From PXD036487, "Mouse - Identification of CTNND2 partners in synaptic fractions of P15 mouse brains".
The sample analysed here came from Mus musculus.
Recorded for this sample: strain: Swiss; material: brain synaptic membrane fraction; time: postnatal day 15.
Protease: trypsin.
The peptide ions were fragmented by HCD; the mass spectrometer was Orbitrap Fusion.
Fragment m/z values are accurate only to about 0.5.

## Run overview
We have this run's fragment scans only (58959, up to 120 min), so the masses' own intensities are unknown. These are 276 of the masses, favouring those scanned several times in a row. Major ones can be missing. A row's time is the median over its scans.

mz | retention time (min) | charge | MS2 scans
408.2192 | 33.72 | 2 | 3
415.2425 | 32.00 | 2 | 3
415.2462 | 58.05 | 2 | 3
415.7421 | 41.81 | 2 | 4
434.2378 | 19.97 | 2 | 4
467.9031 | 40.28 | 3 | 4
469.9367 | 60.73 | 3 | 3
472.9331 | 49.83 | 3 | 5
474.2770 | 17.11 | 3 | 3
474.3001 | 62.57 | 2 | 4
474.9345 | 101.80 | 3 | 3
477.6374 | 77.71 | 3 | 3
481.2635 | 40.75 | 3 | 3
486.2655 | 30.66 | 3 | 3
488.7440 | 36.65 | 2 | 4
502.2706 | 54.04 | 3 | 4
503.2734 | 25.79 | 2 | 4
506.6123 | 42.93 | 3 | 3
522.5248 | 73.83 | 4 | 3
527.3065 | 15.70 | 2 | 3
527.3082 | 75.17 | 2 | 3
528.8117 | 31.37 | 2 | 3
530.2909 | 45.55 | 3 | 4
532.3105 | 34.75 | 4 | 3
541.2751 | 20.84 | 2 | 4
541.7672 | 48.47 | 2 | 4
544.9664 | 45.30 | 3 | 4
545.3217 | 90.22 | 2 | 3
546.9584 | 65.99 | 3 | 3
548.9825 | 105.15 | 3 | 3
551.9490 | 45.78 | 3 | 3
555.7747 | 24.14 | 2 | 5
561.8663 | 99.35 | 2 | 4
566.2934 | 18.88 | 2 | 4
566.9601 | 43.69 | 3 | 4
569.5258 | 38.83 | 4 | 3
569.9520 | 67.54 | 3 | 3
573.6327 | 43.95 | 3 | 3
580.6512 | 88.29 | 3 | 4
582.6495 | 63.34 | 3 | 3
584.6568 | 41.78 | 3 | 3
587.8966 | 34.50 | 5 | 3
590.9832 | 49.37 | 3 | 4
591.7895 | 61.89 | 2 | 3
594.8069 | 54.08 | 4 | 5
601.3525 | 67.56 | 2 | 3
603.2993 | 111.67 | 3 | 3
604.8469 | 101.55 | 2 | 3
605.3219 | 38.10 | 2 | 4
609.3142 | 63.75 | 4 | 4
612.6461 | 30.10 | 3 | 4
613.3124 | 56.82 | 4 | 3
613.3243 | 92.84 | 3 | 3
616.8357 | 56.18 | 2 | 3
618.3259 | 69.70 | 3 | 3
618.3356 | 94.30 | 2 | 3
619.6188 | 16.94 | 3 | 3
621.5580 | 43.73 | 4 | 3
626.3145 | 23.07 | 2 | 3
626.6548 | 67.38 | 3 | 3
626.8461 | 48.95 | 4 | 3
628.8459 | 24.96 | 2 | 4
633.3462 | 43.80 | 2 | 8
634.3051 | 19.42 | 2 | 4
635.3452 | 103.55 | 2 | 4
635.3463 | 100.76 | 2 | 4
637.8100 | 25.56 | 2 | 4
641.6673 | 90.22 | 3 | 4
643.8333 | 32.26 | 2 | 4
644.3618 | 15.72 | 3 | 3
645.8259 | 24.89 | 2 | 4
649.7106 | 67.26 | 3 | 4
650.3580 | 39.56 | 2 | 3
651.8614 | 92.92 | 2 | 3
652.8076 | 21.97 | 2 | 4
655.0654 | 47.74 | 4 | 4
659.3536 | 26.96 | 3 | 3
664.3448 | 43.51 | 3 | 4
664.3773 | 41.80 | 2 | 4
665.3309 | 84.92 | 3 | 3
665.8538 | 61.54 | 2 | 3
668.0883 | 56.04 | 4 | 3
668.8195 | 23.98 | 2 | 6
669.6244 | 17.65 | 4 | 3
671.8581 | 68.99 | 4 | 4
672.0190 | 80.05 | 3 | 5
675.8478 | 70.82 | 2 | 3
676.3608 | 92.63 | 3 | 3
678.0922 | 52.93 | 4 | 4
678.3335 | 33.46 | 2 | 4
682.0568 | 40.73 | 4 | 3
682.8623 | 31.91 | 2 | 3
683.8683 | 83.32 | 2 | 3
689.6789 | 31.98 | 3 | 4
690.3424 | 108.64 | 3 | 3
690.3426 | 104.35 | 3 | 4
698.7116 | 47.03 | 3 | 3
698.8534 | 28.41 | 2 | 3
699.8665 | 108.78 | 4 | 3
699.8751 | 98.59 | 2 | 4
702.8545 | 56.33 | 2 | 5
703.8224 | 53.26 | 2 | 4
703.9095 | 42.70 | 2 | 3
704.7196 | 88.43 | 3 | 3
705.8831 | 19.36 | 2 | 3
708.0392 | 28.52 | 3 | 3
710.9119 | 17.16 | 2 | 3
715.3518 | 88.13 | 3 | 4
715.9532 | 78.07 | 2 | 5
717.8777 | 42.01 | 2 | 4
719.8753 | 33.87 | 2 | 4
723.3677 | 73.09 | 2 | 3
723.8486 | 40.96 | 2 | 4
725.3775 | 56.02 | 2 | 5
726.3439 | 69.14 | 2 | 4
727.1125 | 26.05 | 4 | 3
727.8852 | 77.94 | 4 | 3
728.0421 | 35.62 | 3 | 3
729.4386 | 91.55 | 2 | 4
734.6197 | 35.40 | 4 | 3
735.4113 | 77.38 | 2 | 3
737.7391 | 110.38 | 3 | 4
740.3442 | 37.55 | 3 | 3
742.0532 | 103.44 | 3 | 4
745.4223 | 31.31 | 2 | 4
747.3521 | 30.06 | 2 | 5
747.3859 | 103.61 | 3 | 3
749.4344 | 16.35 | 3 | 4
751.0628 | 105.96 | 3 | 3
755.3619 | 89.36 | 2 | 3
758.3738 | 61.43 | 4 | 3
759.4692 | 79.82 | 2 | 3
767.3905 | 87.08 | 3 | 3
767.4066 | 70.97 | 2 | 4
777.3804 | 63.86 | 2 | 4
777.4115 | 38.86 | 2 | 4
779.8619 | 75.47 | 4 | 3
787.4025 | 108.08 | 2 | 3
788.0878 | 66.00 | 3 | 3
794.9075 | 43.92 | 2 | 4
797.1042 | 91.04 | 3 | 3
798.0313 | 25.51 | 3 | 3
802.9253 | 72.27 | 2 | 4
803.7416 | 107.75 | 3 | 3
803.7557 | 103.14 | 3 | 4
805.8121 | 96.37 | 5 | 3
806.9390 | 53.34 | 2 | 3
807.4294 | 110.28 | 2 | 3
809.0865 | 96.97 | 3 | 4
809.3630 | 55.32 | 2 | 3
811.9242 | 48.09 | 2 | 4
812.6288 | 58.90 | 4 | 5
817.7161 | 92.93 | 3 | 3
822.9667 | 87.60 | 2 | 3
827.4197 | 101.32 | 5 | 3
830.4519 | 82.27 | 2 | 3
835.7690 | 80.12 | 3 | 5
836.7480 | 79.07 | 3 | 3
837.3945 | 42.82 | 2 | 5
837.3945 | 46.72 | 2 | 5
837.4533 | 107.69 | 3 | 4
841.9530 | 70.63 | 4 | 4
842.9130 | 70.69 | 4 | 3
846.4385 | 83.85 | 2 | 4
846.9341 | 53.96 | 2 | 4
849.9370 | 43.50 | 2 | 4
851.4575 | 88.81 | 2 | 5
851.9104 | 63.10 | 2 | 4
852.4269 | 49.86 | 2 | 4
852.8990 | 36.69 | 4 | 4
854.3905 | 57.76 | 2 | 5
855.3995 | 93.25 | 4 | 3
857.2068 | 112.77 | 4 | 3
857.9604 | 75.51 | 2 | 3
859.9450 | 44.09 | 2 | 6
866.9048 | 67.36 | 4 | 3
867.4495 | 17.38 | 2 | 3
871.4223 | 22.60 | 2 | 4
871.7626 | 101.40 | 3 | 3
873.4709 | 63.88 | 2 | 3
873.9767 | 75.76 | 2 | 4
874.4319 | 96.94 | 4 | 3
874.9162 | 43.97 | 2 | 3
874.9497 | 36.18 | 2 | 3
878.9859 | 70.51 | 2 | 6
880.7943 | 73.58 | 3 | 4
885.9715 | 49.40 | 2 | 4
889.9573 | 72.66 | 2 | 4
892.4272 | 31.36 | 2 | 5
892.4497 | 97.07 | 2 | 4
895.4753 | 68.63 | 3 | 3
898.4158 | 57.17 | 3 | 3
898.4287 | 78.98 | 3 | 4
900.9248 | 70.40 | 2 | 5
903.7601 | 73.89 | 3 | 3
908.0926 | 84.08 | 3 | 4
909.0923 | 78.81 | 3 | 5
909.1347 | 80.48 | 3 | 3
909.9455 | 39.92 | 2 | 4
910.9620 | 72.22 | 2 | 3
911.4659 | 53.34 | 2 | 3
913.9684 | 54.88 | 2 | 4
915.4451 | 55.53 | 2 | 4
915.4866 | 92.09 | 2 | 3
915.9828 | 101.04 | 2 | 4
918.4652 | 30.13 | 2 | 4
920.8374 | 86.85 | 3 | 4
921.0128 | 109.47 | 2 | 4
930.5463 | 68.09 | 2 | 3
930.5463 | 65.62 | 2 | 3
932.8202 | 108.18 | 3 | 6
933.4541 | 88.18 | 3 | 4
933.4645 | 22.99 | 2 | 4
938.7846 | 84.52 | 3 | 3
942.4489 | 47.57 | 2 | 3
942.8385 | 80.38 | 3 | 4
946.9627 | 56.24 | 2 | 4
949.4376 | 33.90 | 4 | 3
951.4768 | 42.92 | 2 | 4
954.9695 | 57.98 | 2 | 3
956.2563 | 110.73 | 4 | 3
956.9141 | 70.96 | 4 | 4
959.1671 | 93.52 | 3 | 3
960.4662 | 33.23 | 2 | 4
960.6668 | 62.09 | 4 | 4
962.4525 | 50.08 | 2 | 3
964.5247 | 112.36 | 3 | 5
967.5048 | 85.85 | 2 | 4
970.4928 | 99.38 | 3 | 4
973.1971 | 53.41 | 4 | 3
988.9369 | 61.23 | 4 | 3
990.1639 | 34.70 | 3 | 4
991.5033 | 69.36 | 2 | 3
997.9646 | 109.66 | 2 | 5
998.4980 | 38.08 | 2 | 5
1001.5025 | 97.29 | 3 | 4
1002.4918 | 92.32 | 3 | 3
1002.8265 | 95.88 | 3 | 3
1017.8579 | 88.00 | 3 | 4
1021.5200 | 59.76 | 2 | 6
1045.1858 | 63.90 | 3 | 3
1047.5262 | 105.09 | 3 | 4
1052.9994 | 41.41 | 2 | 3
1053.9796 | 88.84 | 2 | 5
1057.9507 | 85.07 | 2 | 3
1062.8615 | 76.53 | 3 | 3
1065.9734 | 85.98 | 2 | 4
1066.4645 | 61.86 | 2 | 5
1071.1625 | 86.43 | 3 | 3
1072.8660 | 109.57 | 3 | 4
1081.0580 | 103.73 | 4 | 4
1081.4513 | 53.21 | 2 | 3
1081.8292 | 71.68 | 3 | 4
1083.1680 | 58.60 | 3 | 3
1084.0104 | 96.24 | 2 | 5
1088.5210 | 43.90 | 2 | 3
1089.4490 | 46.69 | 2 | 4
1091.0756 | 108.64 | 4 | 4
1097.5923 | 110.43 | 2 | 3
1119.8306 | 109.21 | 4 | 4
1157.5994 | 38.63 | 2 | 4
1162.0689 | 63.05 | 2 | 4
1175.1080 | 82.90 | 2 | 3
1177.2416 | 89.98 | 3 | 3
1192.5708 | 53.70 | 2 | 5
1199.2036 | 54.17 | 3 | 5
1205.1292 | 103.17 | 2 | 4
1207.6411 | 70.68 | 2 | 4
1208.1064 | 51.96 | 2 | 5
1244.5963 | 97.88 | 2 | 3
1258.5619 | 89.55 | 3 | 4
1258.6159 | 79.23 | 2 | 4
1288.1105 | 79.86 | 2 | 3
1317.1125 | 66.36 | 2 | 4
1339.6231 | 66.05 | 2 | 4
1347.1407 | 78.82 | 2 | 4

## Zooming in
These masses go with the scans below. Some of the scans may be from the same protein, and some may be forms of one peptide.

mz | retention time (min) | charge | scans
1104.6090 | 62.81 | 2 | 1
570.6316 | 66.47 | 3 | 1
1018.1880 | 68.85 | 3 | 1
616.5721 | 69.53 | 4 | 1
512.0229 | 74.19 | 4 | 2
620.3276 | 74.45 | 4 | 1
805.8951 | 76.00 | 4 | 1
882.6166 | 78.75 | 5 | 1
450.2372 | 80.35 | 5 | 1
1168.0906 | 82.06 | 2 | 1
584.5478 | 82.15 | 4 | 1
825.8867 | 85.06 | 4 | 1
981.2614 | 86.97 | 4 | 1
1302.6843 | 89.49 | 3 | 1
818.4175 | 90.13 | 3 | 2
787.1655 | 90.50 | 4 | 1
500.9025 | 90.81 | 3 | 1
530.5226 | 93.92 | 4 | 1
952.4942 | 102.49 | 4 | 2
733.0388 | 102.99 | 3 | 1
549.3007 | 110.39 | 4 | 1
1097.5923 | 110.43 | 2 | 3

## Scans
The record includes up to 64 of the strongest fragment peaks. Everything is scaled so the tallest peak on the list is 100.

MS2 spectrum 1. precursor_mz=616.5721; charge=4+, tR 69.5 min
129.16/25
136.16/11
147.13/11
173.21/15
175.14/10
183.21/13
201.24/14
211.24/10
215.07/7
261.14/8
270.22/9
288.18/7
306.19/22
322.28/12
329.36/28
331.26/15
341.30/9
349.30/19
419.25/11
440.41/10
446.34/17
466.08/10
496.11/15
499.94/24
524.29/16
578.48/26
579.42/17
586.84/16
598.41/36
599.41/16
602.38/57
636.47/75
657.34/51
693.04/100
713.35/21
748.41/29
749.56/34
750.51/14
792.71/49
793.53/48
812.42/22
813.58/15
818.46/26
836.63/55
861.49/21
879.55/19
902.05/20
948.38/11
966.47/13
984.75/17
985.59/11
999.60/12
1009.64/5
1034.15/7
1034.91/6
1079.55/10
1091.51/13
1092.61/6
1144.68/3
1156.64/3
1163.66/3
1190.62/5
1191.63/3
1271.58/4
Explained peaks: y1 (175.14) | y5 (578.48) | y7 (748.41) | y8 (861.49) | y11 (1156.64) | y12 (1271.58) | y12^2 (636.47) | y13^2 (693.04) | y14^2 (749.56) | y16^2 (836.63) | y17^2 (902.05) | y19^2 (1009.64) | b4 (446.34) | b6^2 (331.26) | b8 (879.55) | b8^2 (440.41) | b9 (966.47) | b10 (1079.55) | b3-H2O (329.36) | b7 or y15^2 (792.71)
Top hit: KFAVSQMSSLLDSAHLVASSTQR, probability 0.99
From: AP-3 complex subunit delta-1 (Ap3d1, O54774)

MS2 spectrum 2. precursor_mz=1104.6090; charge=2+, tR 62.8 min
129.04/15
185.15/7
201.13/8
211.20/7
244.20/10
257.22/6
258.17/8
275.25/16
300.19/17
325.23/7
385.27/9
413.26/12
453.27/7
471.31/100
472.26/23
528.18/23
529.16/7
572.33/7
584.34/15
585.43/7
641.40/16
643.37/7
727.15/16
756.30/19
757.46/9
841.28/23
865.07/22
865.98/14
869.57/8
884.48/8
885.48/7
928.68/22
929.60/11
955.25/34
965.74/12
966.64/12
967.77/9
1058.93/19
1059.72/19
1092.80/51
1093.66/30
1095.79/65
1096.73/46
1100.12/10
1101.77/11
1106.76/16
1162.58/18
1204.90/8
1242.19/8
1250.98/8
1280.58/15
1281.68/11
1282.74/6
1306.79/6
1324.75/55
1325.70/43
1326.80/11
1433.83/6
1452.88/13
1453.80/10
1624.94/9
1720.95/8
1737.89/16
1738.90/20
Explained peaks: y2 (275.25) | y4 (471.31) | y5 (584.34) | y8 (928.68) | y12 (1324.75) | y13 (1452.88) | y13^2 (727.15) | y17^2 (955.25) | b2 (185.15) | b3 (300.19) | b4 (413.26) | b5 (528.18) | b6 (641.40) | b7 (756.30) | b8 (884.48) | b12 (1280.58) | b15 (1624.94) | b16 (1737.89) | b16^2 (869.57) | y1-H2O (129.04) | y2-H2O (257.22) | y2-NH3 (258.17) | y4-H2O (453.27) | y12-H2O (1306.79) | b16-NH3 (1720.95) | a4 (385.27) | y7 or y15^2 (841.28) | precursor-H2O^2 (1095.79) | y4+i (472.26) | b5+i (529.16) | y5+i (585.43) | b7+i (757.46) | y8+i (929.60) | b12+i (1281.68) | y12+i (1325.70) | y13+i (1453.80) | b16+i (1738.90)
Top hit: ALDIDLDKPLADSEKLPVQK, probability 0.99
From: AP-3 complex subunit delta-1 (Ap3d1, O54774)

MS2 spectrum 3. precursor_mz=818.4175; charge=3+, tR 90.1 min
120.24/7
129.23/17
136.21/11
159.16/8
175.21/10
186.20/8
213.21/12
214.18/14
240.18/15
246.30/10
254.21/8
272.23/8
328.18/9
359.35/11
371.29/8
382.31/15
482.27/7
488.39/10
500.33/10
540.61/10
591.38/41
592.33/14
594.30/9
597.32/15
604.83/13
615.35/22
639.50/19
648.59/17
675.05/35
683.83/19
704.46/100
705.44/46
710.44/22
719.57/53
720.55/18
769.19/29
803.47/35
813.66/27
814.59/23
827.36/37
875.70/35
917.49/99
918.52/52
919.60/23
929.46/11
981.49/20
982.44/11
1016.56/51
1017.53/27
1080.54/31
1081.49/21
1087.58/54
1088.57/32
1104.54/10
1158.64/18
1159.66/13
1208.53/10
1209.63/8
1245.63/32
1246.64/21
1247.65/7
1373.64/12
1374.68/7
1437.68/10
Explained peaks: y1 (175.21) | y2 (246.30) | y3 (359.35) | y4 (488.39) | y5 (591.38) | y6 (704.46) | y7 (803.47) | y8 (917.49) | y9 (1016.56) | y10 (1087.58) | y11 (1158.64) | y12 (1245.63) | y13 (1373.64) | b3 (371.29) | b3^2 (186.20) | b4 (500.33) | b5 (615.35) | b7 (827.36) | b9 (981.49) | b10 (1080.54) | b11 (1208.53) | b11^2 (604.83) | b12^2 (648.59) | b13^2 (683.83) | b14 (1437.68) | b14^2 (719.57) | b15^2 (769.19) | b17^2 (875.70) | b21^2 (1104.54) | b2-H2O (240.18) | b4-H2O (482.27) | b5-H2O (597.32) | b12-H2O^2 (639.50) | b13-H2O^2 (675.05) | b14-H2O^2 (710.44) | y5+i (592.33) | y6+i (705.44) | y8+i (918.52) | b9+i (982.44) | y9+i (1017.53) | b10+i (1081.49) | y10+i (1088.57) | y11+i (1159.66) | b11+i (1209.63) | y12+i (1246.64) | y13+i (1374.68)
Top hit: EKLEDPDPGVQSAAVNVICELAR, probability 0.99
From: AP-3 complex subunit delta-1 (Ap3d1, O54774)

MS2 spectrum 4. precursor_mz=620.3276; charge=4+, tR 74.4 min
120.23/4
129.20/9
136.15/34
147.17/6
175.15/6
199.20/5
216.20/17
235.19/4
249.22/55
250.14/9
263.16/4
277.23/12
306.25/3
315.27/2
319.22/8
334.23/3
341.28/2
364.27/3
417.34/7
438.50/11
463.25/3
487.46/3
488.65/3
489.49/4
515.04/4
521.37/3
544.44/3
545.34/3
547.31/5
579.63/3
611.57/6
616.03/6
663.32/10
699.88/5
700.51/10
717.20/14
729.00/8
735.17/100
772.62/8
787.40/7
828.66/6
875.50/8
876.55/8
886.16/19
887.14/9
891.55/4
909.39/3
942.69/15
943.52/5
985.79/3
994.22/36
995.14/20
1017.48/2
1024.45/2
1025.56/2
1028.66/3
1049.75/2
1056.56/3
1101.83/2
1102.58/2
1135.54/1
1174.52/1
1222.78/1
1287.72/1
Explained peaks: y1 (147.17) | y5 (544.44) | y7 (787.40) | y9 (1028.66) | y9^2 (515.04) | y10^2 (579.63) | y14^2 (828.66) | y15^2 (886.16) | y16^2 (942.69) | y17^2 (994.22) | y17^3 (663.32) | y19^2 (1101.83) | y19^3 (735.17) | b2 (277.23) | b3 (364.27) | y1-H2O (129.20) | a2 (249.22) | precursor-H2O^4 (616.03) | immonium Y (136.15)
Top hit: YISQCIDEIKQELKQDNIAVK, probability 0.99
From: AP-3 complex subunit delta-1 (Ap3d1, O54774)

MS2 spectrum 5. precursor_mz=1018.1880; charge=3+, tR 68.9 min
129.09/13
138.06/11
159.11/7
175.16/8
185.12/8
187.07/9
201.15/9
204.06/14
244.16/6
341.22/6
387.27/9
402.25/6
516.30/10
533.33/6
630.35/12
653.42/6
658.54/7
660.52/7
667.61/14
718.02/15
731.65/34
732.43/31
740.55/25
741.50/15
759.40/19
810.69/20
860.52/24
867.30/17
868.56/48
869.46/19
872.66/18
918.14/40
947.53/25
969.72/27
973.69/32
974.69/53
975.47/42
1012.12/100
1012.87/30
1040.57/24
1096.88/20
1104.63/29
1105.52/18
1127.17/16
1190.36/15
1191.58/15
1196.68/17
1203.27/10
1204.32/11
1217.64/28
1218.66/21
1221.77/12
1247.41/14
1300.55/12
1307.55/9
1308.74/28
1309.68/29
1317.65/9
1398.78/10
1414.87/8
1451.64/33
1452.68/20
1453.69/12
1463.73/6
Explained peaks: y5 (658.54) | y6 (759.40) | y7 (860.52) | y8 (973.69) | y9 (1104.63) | y10 (1217.64) | b6 (660.52) | b9 (947.53) | b13 (1463.73) | b16^2 (868.56) | b18^2 (974.69) | b19^2 (1040.57) | b20^2 (1096.88) | b26^3 (969.72) | y12-NH3 (1414.87) | b12-NH3 (1317.65) | precursor-H2O^3 (1012.12) | y9+i (1105.52) | y10+i (1218.66)
Top hit: RVGYLAASQ(deam)CFHEGTDVIMLTTNQIRK, probability 0.55 / RVGYLAASQCFHEGTDVIMLTTNQIRK with an M+1 precursor, probability 0.35
From: AP-3 complex subunit delta-1 (Ap3d1, O54774)

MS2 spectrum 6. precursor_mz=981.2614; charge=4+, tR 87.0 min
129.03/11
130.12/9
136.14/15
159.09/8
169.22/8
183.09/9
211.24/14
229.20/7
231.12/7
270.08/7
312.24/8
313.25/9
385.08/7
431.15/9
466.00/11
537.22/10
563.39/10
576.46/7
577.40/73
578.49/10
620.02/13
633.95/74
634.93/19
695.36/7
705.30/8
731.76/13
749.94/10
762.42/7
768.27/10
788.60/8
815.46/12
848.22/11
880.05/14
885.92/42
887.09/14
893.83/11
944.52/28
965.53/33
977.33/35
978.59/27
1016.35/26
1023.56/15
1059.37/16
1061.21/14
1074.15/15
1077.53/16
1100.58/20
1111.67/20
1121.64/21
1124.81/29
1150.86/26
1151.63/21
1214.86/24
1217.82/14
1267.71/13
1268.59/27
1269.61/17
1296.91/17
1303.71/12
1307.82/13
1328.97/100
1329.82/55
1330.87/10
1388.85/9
Explained peaks: y4 (537.22) | y11 (1268.59) | y24^2 (1328.97) | b9 (1016.35) | b10^2 (577.40) | b13^2 (731.76) | b19^2 (1059.37) | a1 or y1-H2O (129.03) | b5 or b11^2 (633.95) | y7 or y24^3 (885.92) | y11+i (1269.61)
Top hit: RYQDAPGVEHIPVVQIDLSVPLKVPGMPM(ox)SDQYVK, probability 0.60 / RYQDAPGVEHIPVVQIDLSVPLKVPGM(ox)PMSDQYVK, probability 0.25
From: AP-3 complex subunit delta-1 (Ap3d1, O54774)

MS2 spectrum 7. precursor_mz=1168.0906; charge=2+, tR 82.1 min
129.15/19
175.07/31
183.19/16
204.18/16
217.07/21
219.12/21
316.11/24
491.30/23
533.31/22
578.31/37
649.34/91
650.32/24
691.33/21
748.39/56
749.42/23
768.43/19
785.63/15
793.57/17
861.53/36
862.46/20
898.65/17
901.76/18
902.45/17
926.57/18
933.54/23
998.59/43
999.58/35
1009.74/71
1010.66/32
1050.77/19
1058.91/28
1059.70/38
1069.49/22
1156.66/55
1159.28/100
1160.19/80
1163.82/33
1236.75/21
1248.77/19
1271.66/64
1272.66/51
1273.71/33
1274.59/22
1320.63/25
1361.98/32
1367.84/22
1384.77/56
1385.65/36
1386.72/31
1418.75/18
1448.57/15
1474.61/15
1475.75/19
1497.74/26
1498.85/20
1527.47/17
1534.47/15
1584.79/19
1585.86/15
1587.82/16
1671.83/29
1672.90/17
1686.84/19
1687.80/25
Compared with scan 1, the neutral mass is about 128.09 Da lighter. The peaks in common include scan 1's y1, y5, y7, y8, y11, y12, y17^2 and y19^2.
Explained peaks: y1 (175.07) | y4 (491.30) | y5 (578.31) | y6 (649.34) | y7 (748.39) | y8 (861.53) | y9 (998.59) | y10 (1069.49) | y11 (1156.66) | y12 (1271.66) | y13 (1384.77) | y14 (1497.74) | y15 (1584.79) | y16 (1671.83) | y17^2 (902.45) | y19^2 (1009.74) | b2 (219.12) | b5 (533.31) | b14 (1474.61) | b15 (1587.82) | b16 (1686.84) | b9-H2O (933.54) | b13-NH3 (1320.63) | precursor-H2O^2 (1159.28) | y6+i (650.32) | y7+i (749.42) | y8+i (862.46) | y12+i (1272.66) | y13+i (1385.65) | y14+i (1498.85) | y15+i (1585.86) | y16+i (1672.90)
Top hit: FAVSQMSSLLDSAHLVASSTQR, probability 0.99
From: AP-3 complex subunit delta-1 (Ap3d1, O54774)

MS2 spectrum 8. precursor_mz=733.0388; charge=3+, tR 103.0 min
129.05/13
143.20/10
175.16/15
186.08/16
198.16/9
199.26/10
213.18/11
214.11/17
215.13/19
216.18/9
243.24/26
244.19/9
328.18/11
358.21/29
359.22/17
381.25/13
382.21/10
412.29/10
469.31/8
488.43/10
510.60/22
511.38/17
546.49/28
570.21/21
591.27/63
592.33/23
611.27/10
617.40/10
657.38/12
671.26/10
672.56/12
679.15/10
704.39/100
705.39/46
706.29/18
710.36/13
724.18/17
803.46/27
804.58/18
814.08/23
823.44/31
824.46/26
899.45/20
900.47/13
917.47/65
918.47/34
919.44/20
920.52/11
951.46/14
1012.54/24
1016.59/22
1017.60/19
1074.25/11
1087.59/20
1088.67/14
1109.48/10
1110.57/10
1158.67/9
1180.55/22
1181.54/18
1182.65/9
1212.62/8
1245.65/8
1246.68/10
Explained peaks: y1 (175.16) | y3 (359.22) | y4 (488.43) | y5 (591.27) | y6 (704.39) | y7 (803.46) | y8 (917.47) | y9 (1016.59) | y10 (1087.59) | y11 (1158.67) | y12 (1245.65) | y16^2 (814.08) | b2 (243.24) | b3 (358.21) | b5 (570.21) | b7 (724.18) | b8 (823.44) | b9 (951.46) | b11 (1109.48) | b12 (1180.55) | y8-H2O (899.45) | b11-H2O^2 (546.49) | a2 (215.13) | y5+i (592.33) | y6+i (705.39) | y7+i (804.58) | y8+i (918.47) | y10+i (1088.67) | b12+i (1181.54)
Top hit: LEDPDPGVQSAAVNVICELAR with an M+1 precursor, probability 0.99
From: AP-3 complex subunit delta-1 (Ap3d1, O54774)

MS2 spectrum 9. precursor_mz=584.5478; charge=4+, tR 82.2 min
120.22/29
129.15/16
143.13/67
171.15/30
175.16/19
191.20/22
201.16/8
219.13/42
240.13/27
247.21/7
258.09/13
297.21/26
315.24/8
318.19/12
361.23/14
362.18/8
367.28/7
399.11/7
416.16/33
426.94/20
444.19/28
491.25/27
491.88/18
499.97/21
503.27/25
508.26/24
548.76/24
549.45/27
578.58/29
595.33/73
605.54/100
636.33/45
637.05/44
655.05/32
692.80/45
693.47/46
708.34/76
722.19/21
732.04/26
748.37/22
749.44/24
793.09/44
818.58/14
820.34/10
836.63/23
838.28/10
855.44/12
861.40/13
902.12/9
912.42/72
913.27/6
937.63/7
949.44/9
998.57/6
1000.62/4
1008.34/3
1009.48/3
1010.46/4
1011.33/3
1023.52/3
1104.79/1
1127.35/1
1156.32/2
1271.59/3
Same neutral mass as scan 7, in a different charge state and at about the same time. The peaks in common include that scan's y1, y4, y7, y8, y9, y12, y17^2 and y19^2.
Explained peaks: y1 (175.16) | y4 (491.25) | y7 (748.37) | y8 (861.40) | y9 (998.57) | y12 (1271.59) | y12^2 (636.33) | y13^2 (692.80) | y14^2 (749.44) | y15^2 (793.09) | y16^2 (836.63) | y17^2 (902.12) | y19^2 (1009.48) | b2 (219.13) | b3 (318.19) | b8 (838.28) | y19-H2O^2 (1000.62) | b2-H2O (201.16) | b8-H2O (820.34) | a2 (191.20) | y9^2 or y14^3 (499.97) | y11^2 or y5 (578.58) | immonium F (120.22)
Top hit: FAVSQMSSLLDSAHLVASSTQR, probability 0.99
From: AP-3 complex subunit delta-1 (Ap3d1, O54774)

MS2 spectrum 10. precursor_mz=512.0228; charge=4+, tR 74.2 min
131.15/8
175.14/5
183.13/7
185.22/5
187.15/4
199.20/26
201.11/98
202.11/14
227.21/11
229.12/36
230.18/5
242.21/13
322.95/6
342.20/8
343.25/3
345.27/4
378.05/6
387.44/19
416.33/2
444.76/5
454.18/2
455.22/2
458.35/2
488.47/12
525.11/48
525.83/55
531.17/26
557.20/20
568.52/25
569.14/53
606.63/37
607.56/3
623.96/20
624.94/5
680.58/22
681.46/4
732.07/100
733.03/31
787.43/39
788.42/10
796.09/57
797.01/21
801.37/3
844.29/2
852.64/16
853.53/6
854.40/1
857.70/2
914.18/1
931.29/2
Explained peaks: y1 (175.14) | y4 (557.20) | y5^2 (322.95) | y6^2 (387.44) | y7^2 (444.76) | y10^2 (623.96) | y10^3 (416.33) | y11^2 (680.58) | y11^3 (454.18) | y12^2 (732.07) | y12^3 (488.47) | y13^2 (796.09) | y13^3 (531.17) | y14^2 (852.64) | y15^3 (606.63) | b2 (229.12) | b3 (342.20) | b14^2 (801.37) | a2 (201.11)
Top hit: DLILQCLDDKDESIRLR, probability 0.99
From: AP-3 complex subunit delta-1 (Ap3d1, O54774)

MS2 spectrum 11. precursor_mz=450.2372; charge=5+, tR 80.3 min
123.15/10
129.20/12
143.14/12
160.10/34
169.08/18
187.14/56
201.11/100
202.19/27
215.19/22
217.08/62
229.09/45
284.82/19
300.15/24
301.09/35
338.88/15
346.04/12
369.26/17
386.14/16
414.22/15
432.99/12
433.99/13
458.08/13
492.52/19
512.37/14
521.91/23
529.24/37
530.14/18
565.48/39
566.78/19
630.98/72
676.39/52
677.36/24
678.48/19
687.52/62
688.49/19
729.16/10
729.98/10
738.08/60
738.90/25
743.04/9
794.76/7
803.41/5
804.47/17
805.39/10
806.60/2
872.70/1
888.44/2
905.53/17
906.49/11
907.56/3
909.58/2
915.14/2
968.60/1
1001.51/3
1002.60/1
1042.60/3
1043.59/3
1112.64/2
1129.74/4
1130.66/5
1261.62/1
Explained peaks: y5 (676.39) | y5^2 (338.88) | y6 (804.47) | y7 (905.53) | y8 (1042.60) | y8^2 (521.91) | y9 (1129.74) | y9^2 (565.48) | y10^2 (630.98) | y11^2 (687.52) | y12^2 (738.08) | y12^3 (492.52) | y13^2 (803.41) | b2 (229.09) | b3 (300.15) | b4 (414.22) | b5 (529.24) | y1-H2O (129.20) | a2 (201.11) | a4 (386.14) | y5+i (677.36) | y6+i (805.39) | y7+i (906.49) | y8+i (1043.59)
Top hit: DLANDIMTLMSHTKPYIRK, probability 0.99
From: AP-3 complex subunit delta-1 (Ap3d1, O54774)

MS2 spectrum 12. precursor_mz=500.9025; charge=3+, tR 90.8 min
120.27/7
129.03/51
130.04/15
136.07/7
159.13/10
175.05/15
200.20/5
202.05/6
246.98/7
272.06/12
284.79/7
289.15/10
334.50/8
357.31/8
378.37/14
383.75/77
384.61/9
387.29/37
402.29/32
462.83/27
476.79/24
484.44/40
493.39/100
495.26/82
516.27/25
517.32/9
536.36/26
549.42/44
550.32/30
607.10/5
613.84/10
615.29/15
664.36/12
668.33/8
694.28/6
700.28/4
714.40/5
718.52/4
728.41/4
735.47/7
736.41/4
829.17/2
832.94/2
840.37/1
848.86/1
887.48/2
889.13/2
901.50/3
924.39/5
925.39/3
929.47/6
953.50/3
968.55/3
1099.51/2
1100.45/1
Explained peaks: -
Top hit: no peptide assigned

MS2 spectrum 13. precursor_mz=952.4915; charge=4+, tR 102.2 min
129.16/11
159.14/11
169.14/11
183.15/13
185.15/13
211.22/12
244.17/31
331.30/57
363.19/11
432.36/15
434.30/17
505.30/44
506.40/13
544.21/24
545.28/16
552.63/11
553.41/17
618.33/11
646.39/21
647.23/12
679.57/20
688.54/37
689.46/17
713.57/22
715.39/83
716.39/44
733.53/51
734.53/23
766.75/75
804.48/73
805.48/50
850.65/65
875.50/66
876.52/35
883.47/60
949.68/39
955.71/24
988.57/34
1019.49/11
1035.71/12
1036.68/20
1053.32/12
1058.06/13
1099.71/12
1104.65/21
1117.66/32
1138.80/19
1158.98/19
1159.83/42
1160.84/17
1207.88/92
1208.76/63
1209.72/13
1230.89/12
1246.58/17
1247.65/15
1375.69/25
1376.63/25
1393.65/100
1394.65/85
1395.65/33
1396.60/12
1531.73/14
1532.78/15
Explained peaks: y2 (244.17) | y3 (331.30) | y4 (432.36) | y6 (646.39) | y7 (733.53) | y8 (804.48) | y9 (875.50) | y10 (988.57) | y11 (1117.66) | y12 (1246.58) | y15 (1531.73) | y17^2 (850.65) | y19^2 (955.71) | y24^2 (1158.98) | y25^2 (1207.88) | b9 (1104.65) | b12 (1393.65) | b18^2 (949.68) | b22^2 (1138.80) | b24^2 (1230.89) | y1-H2O (129.16) | y7-H2O (715.39) | y11-H2O (1099.71) | y22-H2O^2 (1053.32) | b2-NH3 (169.14) | b12-H2O (1375.69) | immonium W (159.14) | y7-H2O+i (716.39) | y7+i (734.53) | y9+i (876.52) | y12+i (1247.65) | b12+i (1394.65) | y15+i (1532.78)
Top hit: KGEDLDFWLSTTPPPAAAPIPAPSTEELAASTITSPK, probability 0.99
From: AP-3 complex subunit delta-1 (Ap3d1, O54774)

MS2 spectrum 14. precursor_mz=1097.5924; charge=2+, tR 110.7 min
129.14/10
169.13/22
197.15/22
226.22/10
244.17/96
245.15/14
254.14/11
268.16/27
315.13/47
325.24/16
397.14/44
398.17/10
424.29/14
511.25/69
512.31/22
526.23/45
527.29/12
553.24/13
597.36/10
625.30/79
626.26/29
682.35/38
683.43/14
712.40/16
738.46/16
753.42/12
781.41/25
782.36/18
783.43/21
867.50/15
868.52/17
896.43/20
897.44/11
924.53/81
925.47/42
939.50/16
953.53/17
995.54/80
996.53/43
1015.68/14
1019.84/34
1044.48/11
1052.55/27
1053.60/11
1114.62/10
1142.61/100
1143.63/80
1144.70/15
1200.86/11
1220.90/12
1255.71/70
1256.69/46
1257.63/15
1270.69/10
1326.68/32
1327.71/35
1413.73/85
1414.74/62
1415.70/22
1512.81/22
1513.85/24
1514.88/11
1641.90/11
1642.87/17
Explained peaks: y2 (244.17) | y3 (315.13) | y5 (511.25) | y6 (625.30) | y7 (738.46) | y8 (867.50) | y9 (924.53) | y10 (995.54) | y11 (1142.61) | y12 (1255.71) | y13 (1326.68) | y14 (1413.73) | y15 (1512.81) | y16 (1641.90) | y20^2 (1019.84) | b3 (254.14) | b5 (424.29) | b6 (553.24) | b7 (682.35) | b8 (781.41) | b9 (868.52) | b10 (939.50) | b11 (1052.55) | b13 (1270.69) | b14 (1327.71) | a4 (325.24) | a8 (753.42) | a2 or y1-H2O (129.14) | a3 or y2-H2O (226.22) | y5+i (512.31) | y6+i (626.26) | b7+i (683.43) | y9+i (925.47) | y10+i (996.53) | b11+i (1053.60) | y11+i (1143.63) | y12+i (1256.69) | y14+i (1414.74) | y15+i (1513.85)
Top hit: GVPVAEEVSALFAGELNPVAPK, probability 0.99
From: AP-3 complex subunit delta-1 (Ap3d1, O54774)

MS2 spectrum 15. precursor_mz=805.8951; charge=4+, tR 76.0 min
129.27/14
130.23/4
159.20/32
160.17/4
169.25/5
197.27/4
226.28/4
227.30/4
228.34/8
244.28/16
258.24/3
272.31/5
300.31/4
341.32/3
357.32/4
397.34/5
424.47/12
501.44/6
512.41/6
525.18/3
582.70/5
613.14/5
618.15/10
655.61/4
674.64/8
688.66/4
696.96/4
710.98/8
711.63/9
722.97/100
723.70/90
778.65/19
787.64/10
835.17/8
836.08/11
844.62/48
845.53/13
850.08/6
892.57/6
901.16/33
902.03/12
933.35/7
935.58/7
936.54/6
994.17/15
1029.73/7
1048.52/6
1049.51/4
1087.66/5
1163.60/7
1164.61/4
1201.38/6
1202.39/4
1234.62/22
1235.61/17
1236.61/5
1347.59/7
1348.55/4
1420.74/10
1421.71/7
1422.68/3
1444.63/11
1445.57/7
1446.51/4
Explained peaks: y2 (244.28) | y4 (501.44) | y12 (1347.59) | y13 (1444.63) | y13^2 (722.97) | y14^2 (787.64) | y15^2 (844.62) | y16^2 (901.16) | y17^2 (994.17) | y21^2 (1201.38) | b2 (228.34) | b4 (424.47) | b9 (935.58) | b12 (1234.62) | b12^2 (618.15) | b13 (1420.74) | b13^2 (710.98) | y1-H2O (129.27) | y2-H2O (226.28) | y14-H2O^2 (778.65) | immonium W (159.20) | b12+i (1235.61) | y12+i (1348.55) | b13+i (1421.71) | y13+i (1445.57)
Top hit: KVPVPEGLDLDAWINEPPSDSESEDEKPK, probability 0.99
From: AP-3 complex subunit delta-1 (Ap3d1, O54774)

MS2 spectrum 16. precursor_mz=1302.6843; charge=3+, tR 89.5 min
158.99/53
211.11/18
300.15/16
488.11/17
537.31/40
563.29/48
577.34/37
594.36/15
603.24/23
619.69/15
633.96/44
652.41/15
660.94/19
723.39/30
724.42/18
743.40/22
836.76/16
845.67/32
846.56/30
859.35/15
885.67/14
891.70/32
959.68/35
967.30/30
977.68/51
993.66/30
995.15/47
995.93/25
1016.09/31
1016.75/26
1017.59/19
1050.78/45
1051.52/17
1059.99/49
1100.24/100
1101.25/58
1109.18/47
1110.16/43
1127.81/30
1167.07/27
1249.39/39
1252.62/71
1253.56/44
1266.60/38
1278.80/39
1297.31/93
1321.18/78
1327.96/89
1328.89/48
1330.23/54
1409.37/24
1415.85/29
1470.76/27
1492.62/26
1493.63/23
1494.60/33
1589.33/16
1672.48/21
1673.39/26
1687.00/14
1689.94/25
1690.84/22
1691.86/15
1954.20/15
Explained peaks: y4 (537.31) | y5 (652.41) | y11 (1252.62) | y18^2 (995.15) | y24^2 (1321.18) | y31^2 (1672.48) | b4 (563.29) | b10^2 (577.34) | b11 (1266.60) | b11^2 (633.96) | b17^2 (959.68) | b18^2 (1016.09) | b19^2 (1059.99) | b24^2 (1327.96) | b24^3 (885.67) | b27^2 (1470.76) | b15^2 or y15^2 (845.67) | b20-H2O^2 or y20-H2O^2 (1100.24) | y20^2 or b20^2 (1109.18) | y15 or b15 (1689.94) | y11+i (1253.56)
Top hit: RYQDAPGVEHIPVVQIDLSVPLKVPGMPMSDQYVK, probability 0.90
From: AP-3 complex subunit delta-1 (Ap3d1, O54774)

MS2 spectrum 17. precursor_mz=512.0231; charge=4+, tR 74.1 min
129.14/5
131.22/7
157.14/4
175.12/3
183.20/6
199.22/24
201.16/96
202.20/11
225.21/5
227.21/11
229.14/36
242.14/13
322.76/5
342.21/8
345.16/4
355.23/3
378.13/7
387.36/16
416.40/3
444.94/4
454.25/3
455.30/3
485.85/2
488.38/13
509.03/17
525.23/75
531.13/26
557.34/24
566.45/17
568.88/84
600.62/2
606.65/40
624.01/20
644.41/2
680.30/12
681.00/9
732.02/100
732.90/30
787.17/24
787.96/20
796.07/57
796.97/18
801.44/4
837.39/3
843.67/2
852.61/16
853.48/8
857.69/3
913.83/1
The same precursor as scan 10 and at about the same time. The peaks in common include scan 10's y10^3, y11^2, y12^2, y12^3, y13^2, y13^3, y14^2 and y15^3.
Explained peaks: y1 (175.12) | y4 (557.34) | y5 (644.41) | y5^2 (322.76) | y6^2 (387.36) | y7^2 (444.94) | y8^2 (509.03) | y9^2 (566.45) | y10^2 (624.01) | y10^3 (416.40) | y11^2 (680.30) | y12^2 (732.02) | y12^3 (488.38) | y13^2 (796.07) | y13^3 (531.13) | y14^2 (852.61) | y14^3 (568.88) | y15^3 (606.65) | b2 (229.14) | b3 (342.21) | b4 (455.30) | b14^2 (801.44) | y1-H2O (157.14) | y13-H2O^2 (787.17) | a2 (201.16)
Top hit: DLILQCLDDKDESIRLR, probability 0.99
From: AP-3 complex subunit delta-1 (Ap3d1, O54774)

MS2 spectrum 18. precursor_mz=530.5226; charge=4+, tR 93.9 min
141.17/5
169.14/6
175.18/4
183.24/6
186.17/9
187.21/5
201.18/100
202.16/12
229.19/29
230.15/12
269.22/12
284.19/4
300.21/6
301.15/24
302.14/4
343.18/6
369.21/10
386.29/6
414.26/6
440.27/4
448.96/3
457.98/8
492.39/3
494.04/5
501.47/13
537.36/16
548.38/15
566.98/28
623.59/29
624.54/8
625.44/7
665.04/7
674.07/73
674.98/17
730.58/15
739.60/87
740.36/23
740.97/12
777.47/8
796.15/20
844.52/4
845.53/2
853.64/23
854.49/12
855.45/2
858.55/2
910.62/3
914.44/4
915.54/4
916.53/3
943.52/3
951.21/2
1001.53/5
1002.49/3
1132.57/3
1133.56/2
Against scan 11, the neutral mass is about 128.09 Da lighter. Recurring here: that scan's b2, b3 and b4. Moved by the same mass, divided by the ion's charge: scan 11's y5 to 548.38 (y4 here), y7 to 777.47 (y6 here), y8 to 914.44 (y7 here), y8^2 to 457.98 (y7^2 here), y9 to 1001.53 (y8 here).
Explained peaks: y1 (175.18) | y4 (548.38) | y6 (777.47) | y7 (914.44) | y7^2 (457.98) | y8 (1001.53) | y8^2 (501.47) | y9 (1132.57) | y9^2 (566.98) | y10^2 (623.59) | y11^2 (674.07) | y12^2 (739.60) | y13^2 (796.15) | y14^2 (853.64) | y15^2 (910.62) | b2 (229.19) | b3 (300.21) | b4 (414.26) | y12-H2O^2 (730.58) | y14-H2O^2 (844.52) | a2 (201.18) | a4 (386.29) | y9+i (1133.56)
Top hit: DLANDIMTLMSHTKPYIR, probability 0.99
From: AP-3 complex subunit delta-1 (Ap3d1, O54774)

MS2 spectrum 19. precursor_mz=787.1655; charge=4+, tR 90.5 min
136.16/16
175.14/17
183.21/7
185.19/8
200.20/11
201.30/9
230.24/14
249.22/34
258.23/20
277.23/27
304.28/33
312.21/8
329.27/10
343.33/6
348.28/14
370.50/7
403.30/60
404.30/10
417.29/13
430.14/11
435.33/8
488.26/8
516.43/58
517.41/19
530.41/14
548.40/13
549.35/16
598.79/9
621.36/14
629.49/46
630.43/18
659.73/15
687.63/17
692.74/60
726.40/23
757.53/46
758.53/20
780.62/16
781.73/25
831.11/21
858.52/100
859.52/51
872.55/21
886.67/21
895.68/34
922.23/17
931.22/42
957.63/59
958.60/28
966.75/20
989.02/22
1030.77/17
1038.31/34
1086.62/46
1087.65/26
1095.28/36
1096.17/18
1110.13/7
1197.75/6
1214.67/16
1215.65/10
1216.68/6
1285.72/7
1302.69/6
Explained peaks: y1 (175.14) | y2 (304.28) | y3 (403.30) | y4 (516.43) | y5 (629.49) | y6 (757.53) | y7 (858.52) | y8 (957.63) | y9 (1086.62) | y10 (1214.67) | b2 (277.23) | b3 (348.28) | b4 (435.33) | b5 (548.40) | b11 (1302.69) | b12^2 (687.63) | b14^2 (780.62) | b15^2 (831.11) | b16^2 (895.68) | b17^2 (931.22) | b18^2 (966.75) | b19^2 (1030.77) | b20^2 (1095.28) | y10-NH3 (1197.75) | b4-H2O (417.29) | b5-H2O (530.41) | b16-H2O^2 (886.67) | a2 (249.22) | immonium Y (136.16) | y3+i (404.30) | y4+i (517.41) | y5+i (630.43) | y6+i (758.53) | y7+i (859.52) | y8+i (958.60) | y9+i (1087.65) | y10+i (1215.65)
Top hit: LYASILQQKEQAADTEAAQEVTQLLVER, probability 0.99
From: AP-3 complex subunit delta-1 (Ap3d1, O54774)

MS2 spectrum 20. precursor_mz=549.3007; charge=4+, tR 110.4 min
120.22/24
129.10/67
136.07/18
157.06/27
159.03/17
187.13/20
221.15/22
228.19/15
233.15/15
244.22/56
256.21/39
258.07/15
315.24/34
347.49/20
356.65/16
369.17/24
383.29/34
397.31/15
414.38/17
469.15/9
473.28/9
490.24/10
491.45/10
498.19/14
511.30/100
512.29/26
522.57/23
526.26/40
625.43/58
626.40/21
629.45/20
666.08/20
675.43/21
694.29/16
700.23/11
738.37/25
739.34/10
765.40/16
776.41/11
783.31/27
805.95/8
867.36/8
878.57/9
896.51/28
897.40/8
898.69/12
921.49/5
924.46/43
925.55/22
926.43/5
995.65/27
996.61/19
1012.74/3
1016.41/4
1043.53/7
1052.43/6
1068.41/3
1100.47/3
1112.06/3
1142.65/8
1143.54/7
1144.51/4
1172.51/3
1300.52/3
Same neutral mass as scan 14, at another charge and at about the same time. Shared peaks include scan 14's y3, y5, y6, y7, y8, y9, y10 and y11.
Explained peaks: y2 (244.22) | y3 (315.24) | y4 (414.38) | y5 (511.30) | y5^2 (256.21) | y6 (625.43) | y7 (738.37) | y8 (867.36) | y9 (924.46) | y10 (995.65) | y10^2 (498.19) | y11 (1142.65) | b2 (157.06) | b11 (1052.43) | y4-NH3 (397.31) | b16-H2O^2 (776.41) | a2 or y1-H2O (129.10) | immonium F (120.22) | y5+i (512.29) | y6+i (626.40) | y7+i (739.34) | y9+i (925.55) | y10+i (996.61) | y11+i (1143.54)
Top hit: GVPVAEEVSALFAGELNPVAPK, probability 0.99
From: AP-3 complex subunit delta-1 (Ap3d1, O54774)

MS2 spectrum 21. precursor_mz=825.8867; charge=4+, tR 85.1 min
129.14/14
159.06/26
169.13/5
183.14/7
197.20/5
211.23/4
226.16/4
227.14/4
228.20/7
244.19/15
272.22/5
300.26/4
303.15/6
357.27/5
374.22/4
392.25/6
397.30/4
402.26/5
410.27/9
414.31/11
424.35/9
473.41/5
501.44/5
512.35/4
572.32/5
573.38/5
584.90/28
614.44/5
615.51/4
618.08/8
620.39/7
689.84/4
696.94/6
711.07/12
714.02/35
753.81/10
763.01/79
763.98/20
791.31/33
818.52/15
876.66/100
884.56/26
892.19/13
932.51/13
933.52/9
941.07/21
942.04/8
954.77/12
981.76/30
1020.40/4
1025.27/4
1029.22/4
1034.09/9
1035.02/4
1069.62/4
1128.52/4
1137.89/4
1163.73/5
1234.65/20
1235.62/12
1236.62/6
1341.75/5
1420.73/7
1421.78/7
Explained peaks: -
Top hit: none found

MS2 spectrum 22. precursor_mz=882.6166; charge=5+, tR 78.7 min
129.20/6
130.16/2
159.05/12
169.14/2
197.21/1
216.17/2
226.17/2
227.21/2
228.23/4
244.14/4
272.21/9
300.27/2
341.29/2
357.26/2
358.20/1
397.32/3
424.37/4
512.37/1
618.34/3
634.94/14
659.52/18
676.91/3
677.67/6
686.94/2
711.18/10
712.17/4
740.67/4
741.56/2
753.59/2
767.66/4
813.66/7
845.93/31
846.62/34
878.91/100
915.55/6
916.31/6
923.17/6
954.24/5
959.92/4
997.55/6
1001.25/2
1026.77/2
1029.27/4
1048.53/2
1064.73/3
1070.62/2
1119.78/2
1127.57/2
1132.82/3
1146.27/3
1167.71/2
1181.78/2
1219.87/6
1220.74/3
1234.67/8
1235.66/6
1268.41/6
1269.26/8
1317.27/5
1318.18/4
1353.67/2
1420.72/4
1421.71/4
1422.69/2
Explained peaks: y2 (272.21) | y5 (659.52) | y11^2 (676.91) | y22^2 (1317.27) | b2 (228.23) | b4 (424.37) | b10 (1048.53) | b12 (1234.67) | b13 (1420.72) | b13^2 (711.18) | b14^2 (767.66) | y22-H3PO4^3 or y21^3 (845.93) | immonium W (159.05) | b12+i (1235.66) | b13+i (1421.71)
Top hit: KVPVPEGLDLDAWINEPPSDSES(ph)EDEKPKAIFHEEEPR, probability 0.35 / KVPVPEGLDLDAWINEPPSDS(ph)ESEDEKPKAIFHEEEPR, probability 0.25 / KVPVPEGLDLDAWINEPPS(ph)DSESEDEKPKAIFHEEEPR, probability 0.25
From: AP-3 complex subunit delta-1 (Ap3d1, O54774)

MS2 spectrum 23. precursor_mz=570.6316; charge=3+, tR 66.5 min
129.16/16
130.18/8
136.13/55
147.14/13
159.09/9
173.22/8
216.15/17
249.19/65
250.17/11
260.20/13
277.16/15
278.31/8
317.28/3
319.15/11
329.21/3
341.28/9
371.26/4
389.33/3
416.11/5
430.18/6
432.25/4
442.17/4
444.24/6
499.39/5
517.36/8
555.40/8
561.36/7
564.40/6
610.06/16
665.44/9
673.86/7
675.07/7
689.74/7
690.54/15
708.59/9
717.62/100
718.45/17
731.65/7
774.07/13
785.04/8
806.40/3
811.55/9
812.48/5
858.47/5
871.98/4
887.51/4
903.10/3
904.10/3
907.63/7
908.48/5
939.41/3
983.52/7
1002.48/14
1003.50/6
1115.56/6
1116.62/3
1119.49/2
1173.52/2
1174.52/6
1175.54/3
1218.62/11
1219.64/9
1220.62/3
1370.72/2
Against scan 4, the neutral mass is about 768.41 Da lighter. Shared peaks include that scan's b2 and y1. Shifted by that mass, divided by the ion's charge: scan 4's y9 to 260.20 (y2 here), y14^2 to 444.24 (y7^2 here), y17^2 to 610.06 (y10^2 here), y19^2 to 717.62 (y12^2 here).
Explained peaks: y1 (147.14) | y2 (260.20) | y3 (389.33) | y4 (517.36) | y7 (887.51) | y7^2 (444.24) | y8 (1002.48) | y9 (1115.56) | y10 (1218.62) | y10^2 (610.06) | y11^2 (673.86) | y12^2 (717.62) | y13^2 (774.07) | b2 (277.16) | y1-H2O (129.16) | y3-H2O (371.26) | y4-H2O (499.39) | y12-H2O^2 (708.59) | a2 (249.19) | immonium Y (136.13) | y8+i (1003.50) | y9+i (1116.62) | y10+i (1219.64)
Top hit: YISQCIDEIKQELK, probability 0.99
From: AP-3 complex subunit delta-1 (Ap3d1, O54774)

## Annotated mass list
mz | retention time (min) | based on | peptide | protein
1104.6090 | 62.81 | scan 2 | ALDIDLDKPLADSEKLPVQK | Ap3d1
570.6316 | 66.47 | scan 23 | YISQCIDEIKQELK | Ap3d1
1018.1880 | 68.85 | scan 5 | RVGYLAASQ(deam)CFHEGTDVIMLTTNQIRK (uncertain) | Ap3d1
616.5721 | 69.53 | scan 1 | KFAVSQMSSLLDSAHLVASSTQR | Ap3d1
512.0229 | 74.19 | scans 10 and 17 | DLILQCLDDKDESIRLR | Ap3d1
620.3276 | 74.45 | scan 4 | YISQCIDEIKQELKQDNIAVK | Ap3d1
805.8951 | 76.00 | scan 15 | KVPVPEGLDLDAWINEPPSDSESEDEKPK | Ap3d1
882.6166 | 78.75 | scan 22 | KVPVPEGLDLDAWINEPPSDSES(ph)EDEKPKAIFHEEEPR (site uncertain) | Ap3d1
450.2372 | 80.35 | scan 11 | DLANDIMTLMSHTKPYIRK | Ap3d1
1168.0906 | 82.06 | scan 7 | FAVSQMSSLLDSAHLVASSTQR | Ap3d1
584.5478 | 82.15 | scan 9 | FAVSQMSSLLDSAHLVASSTQR | Ap3d1
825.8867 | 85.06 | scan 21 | unknown | -
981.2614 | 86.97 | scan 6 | RYQDAPGVEHIPVVQIDLSVPLKVPGMPM(ox)SDQYVK (site uncertain) | Ap3d1
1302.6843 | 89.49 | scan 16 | RYQDAPGVEHIPVVQIDLSVPLKVPGMPMSDQYVK | Ap3d1
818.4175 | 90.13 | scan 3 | EKLEDPDPGVQSAAVNVICELAR | Ap3d1
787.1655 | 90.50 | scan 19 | LYASILQQKEQAADTEAAQEVTQLLVER | Ap3d1
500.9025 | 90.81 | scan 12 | unknown | -
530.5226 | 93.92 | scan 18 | DLANDIMTLMSHTKPYIR | Ap3d1
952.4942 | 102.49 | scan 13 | KGEDLDFWLSTTPPPAAAPIPAPSTEELAASTITSPK | Ap3d1
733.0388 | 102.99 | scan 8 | LEDPDPGVQSAAVNVICELAR with an M+1 precursor | Ap3d1
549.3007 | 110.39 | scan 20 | GVPVAEEVSALFAGELNPVAPK | Ap3d1
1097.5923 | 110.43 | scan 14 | GVPVAEEVSALFAGELNPVAPK | Ap3d1

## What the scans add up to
- Scans 1, 2, 3, 4, 5, 6, 7, 8, 9, 10, 11, 13, 14, 15, 16, 17, 18, 19, 20, 22 and 23: 17 peptides of AP-3 complex subunit delta-1 (Ap3d1, O54774). These scans cover residues 35-55, 92-118, 146-164, 190-212, 343-359, 453-475, 529-556, 589-610, 614-651, 692-726, 797-816 and 859-895 of its 1199 residues.